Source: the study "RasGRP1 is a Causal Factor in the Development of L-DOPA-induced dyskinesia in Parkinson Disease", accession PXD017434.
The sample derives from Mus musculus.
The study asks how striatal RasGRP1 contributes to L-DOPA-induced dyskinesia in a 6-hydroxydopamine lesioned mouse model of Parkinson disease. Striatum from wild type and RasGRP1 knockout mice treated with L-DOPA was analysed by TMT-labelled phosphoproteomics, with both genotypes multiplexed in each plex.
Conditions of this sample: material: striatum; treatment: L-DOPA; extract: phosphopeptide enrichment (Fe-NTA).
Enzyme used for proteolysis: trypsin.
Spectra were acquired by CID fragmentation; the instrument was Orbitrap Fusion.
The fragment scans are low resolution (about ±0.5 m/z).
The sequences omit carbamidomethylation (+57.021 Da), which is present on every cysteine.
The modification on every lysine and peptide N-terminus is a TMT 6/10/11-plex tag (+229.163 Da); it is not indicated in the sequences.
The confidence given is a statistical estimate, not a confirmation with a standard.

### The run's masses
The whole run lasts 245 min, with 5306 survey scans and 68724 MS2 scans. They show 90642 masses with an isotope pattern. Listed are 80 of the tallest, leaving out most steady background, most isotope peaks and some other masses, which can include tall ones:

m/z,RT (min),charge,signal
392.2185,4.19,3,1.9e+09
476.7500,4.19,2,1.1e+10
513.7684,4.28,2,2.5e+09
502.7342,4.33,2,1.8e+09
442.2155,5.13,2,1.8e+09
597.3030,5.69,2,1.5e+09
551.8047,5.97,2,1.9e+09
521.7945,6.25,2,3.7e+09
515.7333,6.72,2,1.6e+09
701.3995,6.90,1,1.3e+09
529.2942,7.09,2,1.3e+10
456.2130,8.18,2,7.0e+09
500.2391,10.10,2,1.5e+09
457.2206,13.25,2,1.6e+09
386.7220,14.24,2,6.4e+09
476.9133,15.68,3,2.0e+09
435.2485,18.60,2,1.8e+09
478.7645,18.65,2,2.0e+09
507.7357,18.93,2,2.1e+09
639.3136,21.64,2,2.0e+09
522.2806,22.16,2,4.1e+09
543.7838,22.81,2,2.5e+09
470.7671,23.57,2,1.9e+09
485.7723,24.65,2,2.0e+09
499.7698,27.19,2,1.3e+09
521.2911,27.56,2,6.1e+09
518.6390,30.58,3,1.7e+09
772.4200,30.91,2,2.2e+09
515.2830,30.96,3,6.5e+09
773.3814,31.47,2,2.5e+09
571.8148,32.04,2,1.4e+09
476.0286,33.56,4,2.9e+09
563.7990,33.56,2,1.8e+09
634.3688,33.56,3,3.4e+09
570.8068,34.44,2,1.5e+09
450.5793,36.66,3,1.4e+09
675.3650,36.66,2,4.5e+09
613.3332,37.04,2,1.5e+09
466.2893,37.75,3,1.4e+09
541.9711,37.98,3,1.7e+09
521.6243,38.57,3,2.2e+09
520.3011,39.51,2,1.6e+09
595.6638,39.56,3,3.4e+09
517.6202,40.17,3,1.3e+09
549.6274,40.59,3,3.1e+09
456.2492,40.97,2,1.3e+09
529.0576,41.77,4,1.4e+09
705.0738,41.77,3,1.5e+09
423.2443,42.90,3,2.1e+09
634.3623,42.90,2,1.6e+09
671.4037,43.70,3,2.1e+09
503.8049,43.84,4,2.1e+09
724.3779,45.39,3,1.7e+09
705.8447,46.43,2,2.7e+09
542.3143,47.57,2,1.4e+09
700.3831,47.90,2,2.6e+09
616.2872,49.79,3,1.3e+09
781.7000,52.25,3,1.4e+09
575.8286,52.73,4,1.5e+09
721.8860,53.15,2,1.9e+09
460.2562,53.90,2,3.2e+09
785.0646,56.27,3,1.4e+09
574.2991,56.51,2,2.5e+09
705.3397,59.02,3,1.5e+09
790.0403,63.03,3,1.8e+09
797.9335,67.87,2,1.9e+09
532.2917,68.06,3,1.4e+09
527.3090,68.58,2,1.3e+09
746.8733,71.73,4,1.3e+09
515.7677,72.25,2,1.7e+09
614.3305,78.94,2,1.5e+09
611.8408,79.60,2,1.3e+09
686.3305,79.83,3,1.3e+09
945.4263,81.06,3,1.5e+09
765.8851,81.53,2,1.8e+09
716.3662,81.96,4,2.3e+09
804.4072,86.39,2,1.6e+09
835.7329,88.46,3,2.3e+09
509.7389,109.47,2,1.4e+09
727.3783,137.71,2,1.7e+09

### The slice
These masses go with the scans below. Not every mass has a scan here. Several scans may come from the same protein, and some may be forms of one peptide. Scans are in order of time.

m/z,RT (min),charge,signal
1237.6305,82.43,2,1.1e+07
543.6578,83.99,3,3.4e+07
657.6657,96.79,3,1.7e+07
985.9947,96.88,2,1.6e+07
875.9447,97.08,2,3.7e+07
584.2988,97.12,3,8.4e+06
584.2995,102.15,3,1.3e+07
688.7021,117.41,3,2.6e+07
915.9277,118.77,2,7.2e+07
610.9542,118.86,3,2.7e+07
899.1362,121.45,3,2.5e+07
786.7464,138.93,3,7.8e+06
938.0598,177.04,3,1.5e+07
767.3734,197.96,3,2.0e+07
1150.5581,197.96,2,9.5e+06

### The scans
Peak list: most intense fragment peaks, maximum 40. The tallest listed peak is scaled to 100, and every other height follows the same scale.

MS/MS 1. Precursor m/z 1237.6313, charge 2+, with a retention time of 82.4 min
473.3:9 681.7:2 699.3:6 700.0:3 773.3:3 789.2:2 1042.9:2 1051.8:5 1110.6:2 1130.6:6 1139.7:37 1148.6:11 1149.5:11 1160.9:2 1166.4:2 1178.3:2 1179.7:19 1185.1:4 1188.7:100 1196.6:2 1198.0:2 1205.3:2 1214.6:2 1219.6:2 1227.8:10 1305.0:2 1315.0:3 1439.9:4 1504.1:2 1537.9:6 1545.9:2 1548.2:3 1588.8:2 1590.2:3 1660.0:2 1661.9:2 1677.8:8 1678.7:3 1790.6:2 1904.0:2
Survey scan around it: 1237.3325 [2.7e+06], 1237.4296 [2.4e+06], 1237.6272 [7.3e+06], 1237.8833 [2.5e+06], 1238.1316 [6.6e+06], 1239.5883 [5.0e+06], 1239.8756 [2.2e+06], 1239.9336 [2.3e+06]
Peak identities: 473.3 -> y2, 699.3 -> y4, 1149.5 -> y8, 1537.9 -> b11, 1227.8 -> b9-H3PO4, 1439.9 -> b11-H3PO4, 1677.8 -> b13-H3PO4, 1904.0 -> b15-H3PO4, 1188.7 -> precursor-H3PO4²⁺, 1678.7 -> b13-H3PO4 isotope
Possible identities:
1. TASAVAGKT[Phospho]PDAS[Phospho]PEPK, moderate, 65%
2. TAS[Phospho]AVAGKTPDAS[Phospho]PEPK, very weak, 15%
3. T[Phospho]ASAVAGKTPDAS[Phospho]PEPK, very weak, 10%

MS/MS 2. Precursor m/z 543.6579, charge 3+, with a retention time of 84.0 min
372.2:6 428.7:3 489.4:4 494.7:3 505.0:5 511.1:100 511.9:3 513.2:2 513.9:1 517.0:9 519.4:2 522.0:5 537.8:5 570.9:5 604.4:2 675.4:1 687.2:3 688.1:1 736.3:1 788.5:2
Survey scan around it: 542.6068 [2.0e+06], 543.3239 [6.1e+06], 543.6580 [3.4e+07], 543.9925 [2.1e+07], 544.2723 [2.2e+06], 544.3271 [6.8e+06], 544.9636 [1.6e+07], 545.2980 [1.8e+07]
Peak identities: 489.4 -> y2, 675.4 -> y4, 788.5 -> y5, 570.9 -> b6²⁺, 372.2 -> b3-H3PO4²⁺, 428.7 -> b4-H3PO4²⁺, 522.0 -> b6-H3PO4²⁺, 511.1 -> precursor-H3PO4³⁺, 537.8 -> precursor-H2O³⁺
Possible identities:
1. SKS[Phospho]LADIK, weak, 50%
2. S[Phospho]KSLADIK, weak, 45%

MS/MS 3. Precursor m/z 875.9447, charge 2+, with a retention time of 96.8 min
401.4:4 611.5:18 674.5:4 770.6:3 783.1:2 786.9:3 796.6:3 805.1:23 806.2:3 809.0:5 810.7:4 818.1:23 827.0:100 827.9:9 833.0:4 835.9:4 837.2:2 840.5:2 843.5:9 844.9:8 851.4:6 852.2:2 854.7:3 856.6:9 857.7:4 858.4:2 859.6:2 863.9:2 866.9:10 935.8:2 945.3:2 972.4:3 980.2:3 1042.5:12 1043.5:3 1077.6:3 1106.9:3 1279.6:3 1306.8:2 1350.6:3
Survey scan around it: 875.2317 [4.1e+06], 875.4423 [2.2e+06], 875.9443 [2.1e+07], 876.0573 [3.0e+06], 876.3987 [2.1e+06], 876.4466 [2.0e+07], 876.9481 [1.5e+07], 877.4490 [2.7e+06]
Peak identities: 401.4 -> y3, 611.5 -> y5, 1077.6 -> y9, 1279.6 -> y11, 674.5 -> b4, 1350.6 -> b10, 854.7 -> b6-H2O, 1042.5 -> b8-H3PO4, 827.0 -> precursor-H3PO4²⁺, 866.9 -> precursor-H2O²⁺, 1043.5 -> b8-H3PO4 isotope
Possible identities:
1. LETTPTTS[Phospho]PLPER, moderate, 75%
2. LETTPT[Phospho]TSPLPER, very weak, 10%
3. LETTPTT[Phospho]SPLPER, very weak, 5%

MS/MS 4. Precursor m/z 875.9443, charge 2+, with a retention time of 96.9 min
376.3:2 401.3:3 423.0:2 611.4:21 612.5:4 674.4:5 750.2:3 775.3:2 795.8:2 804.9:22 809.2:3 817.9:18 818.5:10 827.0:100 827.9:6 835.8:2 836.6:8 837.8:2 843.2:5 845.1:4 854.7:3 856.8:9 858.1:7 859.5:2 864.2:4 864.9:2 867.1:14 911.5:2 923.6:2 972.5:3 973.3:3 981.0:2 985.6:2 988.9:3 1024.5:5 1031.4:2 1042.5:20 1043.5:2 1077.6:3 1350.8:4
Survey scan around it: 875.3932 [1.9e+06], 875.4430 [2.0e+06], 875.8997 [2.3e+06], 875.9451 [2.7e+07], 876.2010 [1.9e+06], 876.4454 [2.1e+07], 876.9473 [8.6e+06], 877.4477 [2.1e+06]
Peak identities: 401.3 -> y3, 611.4 -> y5, 1077.6 -> y9, 674.4 -> b4, 1350.8 -> b10, 854.7 -> b6-H2O, 1042.5 -> b8-H3PO4, 827.0 -> precursor-H3PO4²⁺, 867.1 -> precursor-H2O²⁺, 612.5 -> y5 isotope, 1043.5 -> b8-H3PO4 isotope
Possible identities:
1. LETTPTTS[Phospho]PLPER, strong, 85%

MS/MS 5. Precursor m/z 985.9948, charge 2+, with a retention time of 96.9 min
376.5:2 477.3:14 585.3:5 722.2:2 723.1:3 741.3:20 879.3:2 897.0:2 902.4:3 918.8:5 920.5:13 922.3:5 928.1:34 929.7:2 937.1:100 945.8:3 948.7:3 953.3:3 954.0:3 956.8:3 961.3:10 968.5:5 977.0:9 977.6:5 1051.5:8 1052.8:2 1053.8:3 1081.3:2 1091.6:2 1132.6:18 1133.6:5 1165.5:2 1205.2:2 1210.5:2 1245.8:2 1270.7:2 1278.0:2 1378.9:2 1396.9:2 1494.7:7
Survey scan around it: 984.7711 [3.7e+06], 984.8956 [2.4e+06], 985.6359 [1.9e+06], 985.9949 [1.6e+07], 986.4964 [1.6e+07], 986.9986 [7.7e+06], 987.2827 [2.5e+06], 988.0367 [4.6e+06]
Peak identities: 477.3 -> y2, 920.5 -> y6, 1132.6 -> y8, 585.3 -> b3, 1051.5 -> b7, 1165.5 -> b8, 1494.7 -> b11, 902.4 -> y6-H2O, 741.3 -> b5-H3PO4, 1396.9 -> b11-H3PO4, 937.1 -> precursor-H3PO4²⁺, 977.0 -> precursor-H2O²⁺, 1133.6 -> y8 isotope
Possible identities:
1. LNQSS[Phospho]PDNLTDTK, strong, 85%
2. LNQS[Phospho]SPDNLTDTK, very weak, 10%

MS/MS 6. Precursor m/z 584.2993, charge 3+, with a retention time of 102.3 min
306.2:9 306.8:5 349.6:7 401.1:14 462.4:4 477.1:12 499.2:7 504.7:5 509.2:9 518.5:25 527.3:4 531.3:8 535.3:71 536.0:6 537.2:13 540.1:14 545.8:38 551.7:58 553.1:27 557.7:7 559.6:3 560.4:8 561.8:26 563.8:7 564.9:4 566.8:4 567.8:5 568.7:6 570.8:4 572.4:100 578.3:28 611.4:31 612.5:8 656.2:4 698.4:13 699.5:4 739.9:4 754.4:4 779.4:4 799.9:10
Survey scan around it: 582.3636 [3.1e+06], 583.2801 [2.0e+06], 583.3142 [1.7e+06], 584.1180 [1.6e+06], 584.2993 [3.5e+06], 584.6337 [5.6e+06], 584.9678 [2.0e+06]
Peak identities: 401.1 -> y3, 611.4 -> y5, 306.2 -> y5²⁺, 698.4 -> y6, 349.6 -> y6²⁺, 499.2 -> y9²⁺, 754.4 -> b4, 477.1 -> b6²⁺, 527.3 -> b7²⁺, 518.5 -> b7-H2O²⁺, 561.8 -> b8-H2O²⁺, 739.9 -> b12-H3PO4²⁺, 551.7 -> precursor-H3PO4³⁺, 578.3 -> precursor-H2O³⁺, 612.5 -> y5 isotope, 699.5 -> y6 isotope
Possible identities:
1. LETT[Phospho]PTTSPLPER, moderate, 65%
2. LET[Phospho]TPTTSPLPER, very weak, 20%

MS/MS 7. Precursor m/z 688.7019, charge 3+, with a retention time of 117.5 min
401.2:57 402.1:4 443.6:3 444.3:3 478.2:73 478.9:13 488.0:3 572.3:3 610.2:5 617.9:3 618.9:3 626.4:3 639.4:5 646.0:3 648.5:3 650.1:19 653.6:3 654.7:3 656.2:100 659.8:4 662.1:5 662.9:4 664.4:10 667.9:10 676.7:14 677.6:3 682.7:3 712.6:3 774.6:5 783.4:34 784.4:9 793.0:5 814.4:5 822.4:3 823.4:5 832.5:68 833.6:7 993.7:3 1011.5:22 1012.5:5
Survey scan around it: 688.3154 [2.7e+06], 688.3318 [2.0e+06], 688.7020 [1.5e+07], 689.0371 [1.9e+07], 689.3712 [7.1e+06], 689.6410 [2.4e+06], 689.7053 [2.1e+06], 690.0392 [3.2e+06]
Peak identities: 401.2 -> y3, 1011.5 -> y9, 626.4 -> b6²⁺, 832.5 -> b10²⁺, 478.2 -> b4-H3PO4²⁺, 667.9 -> b7-H2O²⁺, 783.4 -> b10-H3PO4²⁺, 676.7 -> b8-H3PO4²⁺ or b7²⁺, 656.2 -> precursor-H3PO4³⁺, 402.1 -> y3 isotope, 1012.5 -> y9 isotope
Possible identities:
1. WLKS[Phospho]PTTPVDPER, very strong, 98%

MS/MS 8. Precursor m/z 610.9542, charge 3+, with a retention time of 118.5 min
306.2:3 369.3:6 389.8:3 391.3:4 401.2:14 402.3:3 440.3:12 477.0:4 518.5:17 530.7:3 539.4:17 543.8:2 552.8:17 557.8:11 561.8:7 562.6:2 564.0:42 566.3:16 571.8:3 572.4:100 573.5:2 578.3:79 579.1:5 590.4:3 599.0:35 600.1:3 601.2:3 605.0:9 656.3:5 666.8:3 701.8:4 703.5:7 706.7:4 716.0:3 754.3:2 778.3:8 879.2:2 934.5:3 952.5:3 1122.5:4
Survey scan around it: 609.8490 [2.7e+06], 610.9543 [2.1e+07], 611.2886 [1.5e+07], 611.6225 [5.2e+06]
Peak identities: 401.2 -> y3, 306.2 -> y5²⁺, 778.3 -> y6, 389.8 -> y6²⁺, 879.2 -> y7, 440.3 -> y7²⁺, 539.4 -> y9²⁺, 754.3 -> b4, 952.5 -> b6, 477.0 -> b6²⁺, 391.3 -> y7-H3PO4²⁺, 656.3 -> b4-H3PO4, 934.5 -> b6-H2O, 518.5 -> b7-H2O²⁺, 1122.5 -> b8-H3PO4, 561.8 -> b8-H3PO4²⁺, 666.8 -> b10-H3PO4²⁺, 578.3 -> precursor-H3PO4³⁺, 605.0 -> precursor-H2O³⁺, 402.3 -> y3 isotope
Possible identities:
1. LETT[Phospho]PTTS[Phospho]PLPER, strong, 90%
2. LET[Phospho]TPTTS[Phospho]PLPER, very weak, 5%

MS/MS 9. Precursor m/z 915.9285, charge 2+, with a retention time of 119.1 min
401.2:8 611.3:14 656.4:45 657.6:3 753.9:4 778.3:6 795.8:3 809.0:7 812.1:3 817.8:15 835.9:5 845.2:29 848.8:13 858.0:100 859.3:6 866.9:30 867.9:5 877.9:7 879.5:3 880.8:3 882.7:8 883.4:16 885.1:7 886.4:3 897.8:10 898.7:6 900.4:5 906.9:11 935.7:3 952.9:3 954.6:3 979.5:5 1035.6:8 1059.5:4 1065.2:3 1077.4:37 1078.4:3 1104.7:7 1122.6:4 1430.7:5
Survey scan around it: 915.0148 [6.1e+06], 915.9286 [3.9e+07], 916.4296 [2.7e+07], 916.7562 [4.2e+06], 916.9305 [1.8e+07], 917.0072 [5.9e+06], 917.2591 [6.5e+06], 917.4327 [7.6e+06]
The same neutral mass as scan 8, at another charge. Shared peaks include that scan's y3, y6 and y7.
Peak identities: 401.2 -> y3, 611.3 -> y5, 778.3 -> y6, 879.5 -> y7, 1077.4 -> y9, 1430.7 -> b10, 979.5 -> y9-H3PO4, 1059.5 -> y9-H2O, 656.4 -> b4-H3PO4, 1035.6 -> b7-H2O, 1122.6 -> b8-H3PO4, 866.9 -> precursor-H3PO4²⁺, 906.9 -> precursor-H2O²⁺, 1078.4 -> y9 isotope
Possible identities:
1. LETT[Phospho]PTTS[Phospho]PLPER, moderate, 80%
2. LET[Phospho]TPTTS[Phospho]PLPER, very weak, 10%
3. LETT[Phospho]PTT[Phospho]SPLPER, very weak, 5%

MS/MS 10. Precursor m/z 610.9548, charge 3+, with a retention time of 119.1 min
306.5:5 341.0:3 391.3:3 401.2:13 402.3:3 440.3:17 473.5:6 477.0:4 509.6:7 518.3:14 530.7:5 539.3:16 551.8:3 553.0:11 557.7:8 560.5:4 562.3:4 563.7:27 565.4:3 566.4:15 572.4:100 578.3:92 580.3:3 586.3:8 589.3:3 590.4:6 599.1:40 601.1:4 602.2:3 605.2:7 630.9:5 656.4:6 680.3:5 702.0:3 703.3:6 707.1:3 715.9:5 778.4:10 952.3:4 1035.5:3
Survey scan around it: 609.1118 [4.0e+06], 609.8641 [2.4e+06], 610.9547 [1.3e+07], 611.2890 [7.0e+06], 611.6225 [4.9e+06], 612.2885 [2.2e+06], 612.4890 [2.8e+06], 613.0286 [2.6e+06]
Same precursor as scan 8. The peaks in common include scan 8's b6, y3, y6, y7²⁺ and y9²⁺.
Peak identities: 401.2 -> y3, 778.4 -> y6, 440.3 -> y7²⁺, 539.3 -> y9²⁺, 952.3 -> b6, 391.3 -> y7-H3PO4²⁺, 656.4 -> b4-H3PO4, 1035.5 -> b7-H2O, 518.3 -> b7-H2O²⁺, 578.3 -> precursor-H3PO4³⁺, 605.2 -> precursor-H2O³⁺, 402.3 -> y3 isotope
Possible identities:
1. LETT[Phospho]PTTS[Phospho]PLPER, moderate, 75%
2. LET[Phospho]TPTTS[Phospho]PLPER, very weak, 15%
3. LETT[Phospho]PTT[Phospho]SPLPER, very weak, 5%

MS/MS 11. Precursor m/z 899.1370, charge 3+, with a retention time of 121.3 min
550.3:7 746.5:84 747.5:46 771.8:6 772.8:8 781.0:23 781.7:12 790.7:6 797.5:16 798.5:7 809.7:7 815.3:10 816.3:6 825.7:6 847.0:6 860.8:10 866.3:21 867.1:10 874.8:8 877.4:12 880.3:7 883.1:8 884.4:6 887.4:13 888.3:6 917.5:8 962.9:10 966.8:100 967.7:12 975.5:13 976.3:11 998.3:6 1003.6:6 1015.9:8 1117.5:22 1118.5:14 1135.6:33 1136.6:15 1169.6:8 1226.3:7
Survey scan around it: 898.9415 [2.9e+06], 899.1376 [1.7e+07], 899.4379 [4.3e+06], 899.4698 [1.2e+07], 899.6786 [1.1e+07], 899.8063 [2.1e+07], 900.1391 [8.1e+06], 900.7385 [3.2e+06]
Peak identities: 746.5 -> y5, 781.0 -> y14²⁺, 1135.6 -> b9, 847.0 -> b15²⁺, 1117.5 -> b9-H2O, 877.4 -> b17-H3PO4²⁺, 975.5 -> b18²⁺ or b19-H3PO4²⁺, 747.5 -> y5 isotope, 1118.5 -> b9-H2O isotope, 1136.6 -> b9 isotope
Possible identities:
1. TVGT[Phospho]PIASVPGSTNTGTVPGSEK, very weak, 35%
2. TVGTPIAS[Phospho]VPGSTNTGTVPGSEK, very weak, 20%

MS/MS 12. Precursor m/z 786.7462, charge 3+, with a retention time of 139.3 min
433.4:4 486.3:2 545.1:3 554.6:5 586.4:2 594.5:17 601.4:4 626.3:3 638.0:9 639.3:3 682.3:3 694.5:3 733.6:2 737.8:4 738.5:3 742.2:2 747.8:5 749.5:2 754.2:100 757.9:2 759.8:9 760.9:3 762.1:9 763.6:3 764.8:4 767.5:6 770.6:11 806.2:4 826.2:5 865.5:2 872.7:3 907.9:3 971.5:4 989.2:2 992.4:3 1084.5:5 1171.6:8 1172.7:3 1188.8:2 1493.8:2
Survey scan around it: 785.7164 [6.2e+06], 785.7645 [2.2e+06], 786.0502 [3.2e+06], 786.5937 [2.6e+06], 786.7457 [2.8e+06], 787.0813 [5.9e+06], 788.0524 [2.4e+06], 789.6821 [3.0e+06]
Peak identities: 601.4 -> y3, 865.5 -> y5, 433.4 -> y5²⁺, 594.5 -> y8²⁺, 638.0 -> y9²⁺, 694.5 -> y10²⁺, 971.5 -> b6, 1084.5 -> b7, 1171.6 -> b8, 1493.8 -> b11, 767.5 -> y5-H3PO4, 738.5 -> b11-H2O²⁺, 754.2 -> precursor-H3PO4³⁺, 1172.7 -> b8 isotope
Possible identities:
1. EQQAWVISPPQPS[Phospho]PQK, strong, 90%

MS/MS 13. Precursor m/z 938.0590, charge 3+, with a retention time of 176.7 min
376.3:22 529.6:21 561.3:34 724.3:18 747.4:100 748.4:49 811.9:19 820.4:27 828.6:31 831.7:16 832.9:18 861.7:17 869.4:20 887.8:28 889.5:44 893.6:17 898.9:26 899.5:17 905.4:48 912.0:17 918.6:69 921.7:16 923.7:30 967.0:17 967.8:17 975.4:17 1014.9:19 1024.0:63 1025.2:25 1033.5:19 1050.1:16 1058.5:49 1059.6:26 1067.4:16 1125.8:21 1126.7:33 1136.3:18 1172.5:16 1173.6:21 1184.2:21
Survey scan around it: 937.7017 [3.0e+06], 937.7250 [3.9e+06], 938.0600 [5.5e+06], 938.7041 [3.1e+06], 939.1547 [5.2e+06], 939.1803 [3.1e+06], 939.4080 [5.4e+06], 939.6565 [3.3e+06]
Peak identities: 561.3 -> y4, 747.4 -> y5, 1058.5 -> y8, 1172.5 -> y9, 820.4 -> b12²⁺, 1125.8 -> b17²⁺, 828.6 -> b13-H3PO4²⁺, 1024.0 -> b16-H2O²⁺, 893.6 -> y14-H2O²⁺ or a6, 905.4 -> precursor-H3PO4³⁺, 748.4 -> y5 isotope, 1059.6 -> y8 isotope
Possible identities:
1. GDEDFQSDSDS[Phospho]FNPTLWEEQR at M+1, very weak, 35%
2. GDEDFQSDS[Phospho]DSFNPTLWEEQR at M+1, very weak, 30%
3. GDEDFQS[Phospho]DSDSFNPTLWEEQR at M+1, very weak, 25%

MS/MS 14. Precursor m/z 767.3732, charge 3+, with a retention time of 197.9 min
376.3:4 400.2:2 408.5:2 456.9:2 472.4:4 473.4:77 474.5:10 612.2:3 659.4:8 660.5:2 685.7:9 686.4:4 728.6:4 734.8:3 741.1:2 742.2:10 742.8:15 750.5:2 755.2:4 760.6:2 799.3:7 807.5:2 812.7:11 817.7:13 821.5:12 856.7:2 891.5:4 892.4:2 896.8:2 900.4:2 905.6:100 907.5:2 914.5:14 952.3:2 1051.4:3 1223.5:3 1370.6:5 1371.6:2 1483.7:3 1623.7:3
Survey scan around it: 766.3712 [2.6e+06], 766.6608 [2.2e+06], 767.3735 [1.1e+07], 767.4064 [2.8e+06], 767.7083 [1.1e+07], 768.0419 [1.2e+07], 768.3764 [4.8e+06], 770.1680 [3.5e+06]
Peak identities: 473.4 -> y2, 659.4 -> y3, 817.7 -> y5, 905.6 -> y13²⁺, 1051.4 -> b7, 1223.5 -> b9, 612.2 -> b9²⁺, 1370.6 -> b10, 685.7 -> b10²⁺, 1483.7 -> b11, 742.2 -> b11²⁺, 821.5 -> b13²⁺, 914.5 -> b14²⁺, 1623.7 -> b13-H2O, 812.7 -> b13-H2O²⁺, 474.5 -> y2 isotope, 660.5 -> y3 isotope, 1371.6 -> b10 isotope
Possible identities:
1. SSSMSY[Phospho]VDGFIGTWPK, weak, 60%
2. SSSMS[Phospho]YVDGFIGTWPK, very weak, 25%
3. SSS[Phospho]MSYVDGFIGTWPK, very weak, 5%
4. SS[Phospho]SMSYVDGFIGTWPK, very weak, 5%

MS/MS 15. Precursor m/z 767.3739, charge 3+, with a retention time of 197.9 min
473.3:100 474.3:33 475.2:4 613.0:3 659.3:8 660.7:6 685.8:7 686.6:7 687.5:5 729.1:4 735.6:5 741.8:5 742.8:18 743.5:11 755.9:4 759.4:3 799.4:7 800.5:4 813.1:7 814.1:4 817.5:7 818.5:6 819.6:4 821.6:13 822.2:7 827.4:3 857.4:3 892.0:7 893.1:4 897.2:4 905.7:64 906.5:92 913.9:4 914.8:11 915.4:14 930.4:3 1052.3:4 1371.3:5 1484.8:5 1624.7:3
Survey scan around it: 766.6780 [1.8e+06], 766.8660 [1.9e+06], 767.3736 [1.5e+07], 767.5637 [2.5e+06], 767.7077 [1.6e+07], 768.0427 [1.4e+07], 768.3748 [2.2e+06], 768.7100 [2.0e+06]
Peak identities: 473.3 -> y2, 659.3 -> y3, 817.5 -> y5, 930.4 -> y6, 905.7 -> y13²⁺, 685.8 -> b10²⁺, 742.8 -> b11²⁺, 821.6 -> b13²⁺, 914.8 -> b14²⁺, 799.4 -> y5-H2O, 913.9 -> b15-H3PO4²⁺, 474.3 -> y2 isotope
Possible identities:
1. SSSMS[Phospho]YVDGFIGTWPK, very weak, 35%
2. SSSMSY[Phospho]VDGFIGTWPK, very weak, 20%
3. SSS[Phospho]MSYVDGFIGTWPK, very weak, 15%
4. SS[Phospho]SMSYVDGFIGTWPK, very weak, 10%

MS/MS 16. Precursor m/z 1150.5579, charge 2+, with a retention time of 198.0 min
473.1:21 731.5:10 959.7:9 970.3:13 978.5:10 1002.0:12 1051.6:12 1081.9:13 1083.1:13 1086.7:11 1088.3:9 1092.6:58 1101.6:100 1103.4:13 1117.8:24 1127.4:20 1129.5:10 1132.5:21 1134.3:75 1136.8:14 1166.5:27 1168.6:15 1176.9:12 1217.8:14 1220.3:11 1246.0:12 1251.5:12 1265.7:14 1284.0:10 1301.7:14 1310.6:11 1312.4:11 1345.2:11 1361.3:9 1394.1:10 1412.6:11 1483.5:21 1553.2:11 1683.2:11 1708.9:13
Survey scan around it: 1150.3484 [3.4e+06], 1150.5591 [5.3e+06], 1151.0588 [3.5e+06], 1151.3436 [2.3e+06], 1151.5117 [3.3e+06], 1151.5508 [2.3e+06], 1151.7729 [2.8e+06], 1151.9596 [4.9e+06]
Peak identities: 1134.3 -> y8, 1166.5 -> b8, 1483.5 -> b11, 473.1 -> y2 or b3-H2O, 1101.6 -> precursor-H3PO4²⁺
Possible identities:
1. SSSMS[Phospho]YVDGFIGTWPK, very weak, 25%
2. S[Phospho]SSMSYVDGFIGTWPK, very weak, 20%
3. SS[Phospho]SMSYVDGFIGTWPK, very weak, 15%
4. SSS[Phospho]MSYVDGFIGTWPK, very weak, 15%

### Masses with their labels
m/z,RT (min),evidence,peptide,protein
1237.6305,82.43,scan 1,TASAVAGKT[Phospho]PDAS[Phospho]PEPK (site uncertain),Psmd1
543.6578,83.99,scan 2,SKS[Phospho]LADIK (site uncertain),Camsap2
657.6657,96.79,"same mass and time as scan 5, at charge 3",LNQSS[Phospho]PDNLTDTK (site uncertain),Camsap2
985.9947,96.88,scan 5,LNQSS[Phospho]PDNLTDTK (site uncertain),Camsap2
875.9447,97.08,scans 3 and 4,LETTPTTS[Phospho]PLPER,Lrrc7
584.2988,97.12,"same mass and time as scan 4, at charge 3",LETTPTTS[Phospho]PLPER,Lrrc7
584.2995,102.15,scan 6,LETT[Phospho]PTTSPLPER (site uncertain),Lrrc7
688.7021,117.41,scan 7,WLKS[Phospho]PTTPVDPER,Camsap2
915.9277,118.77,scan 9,LETT[Phospho]PTTS[Phospho]PLPER (site uncertain),Lrrc7
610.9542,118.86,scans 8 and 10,LETT[Phospho]PTTS[Phospho]PLPER (site uncertain),Lrrc7
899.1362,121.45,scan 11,TVGT[Phospho]PIASVPGSTNTGTVPGSEK (only a guess),"Psmd1, if the peptide is right"
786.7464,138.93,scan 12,EQQAWVISPPQPS[Phospho]PQK,Camsap2
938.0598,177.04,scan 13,GDEDFQSDSDS[Phospho]FNPTLWEEQR at M+1 (site uncertain),Lrrc7
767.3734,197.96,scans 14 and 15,SSSMSY[Phospho]VDGFIGTWPK (site uncertain),Camsap2
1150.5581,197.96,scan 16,SSSMS[Phospho]YVDGFIGTWPK (only a guess),"Camsap2, if the peptide is right"

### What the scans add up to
- Scans 2, 5, 7, 12, 14 and 15: 5 peptides of Calmodulin-regulated spectrin-associated protein 2 (Camsap2, Q8C1B1). These scans cover residues 389-404, 569-581, 816-823, 833-845 and 898-913 of its 1461 residues. Scan 16 may belong here too.
- Scans 3, 4, 6, 8, 9, 10 and 13: 2 peptides of Leucine-rich repeat-containing protein 7 (Lrrc7, Q80TE7). These scans cover residues 433-453 and 862-874 of its 1490 residues.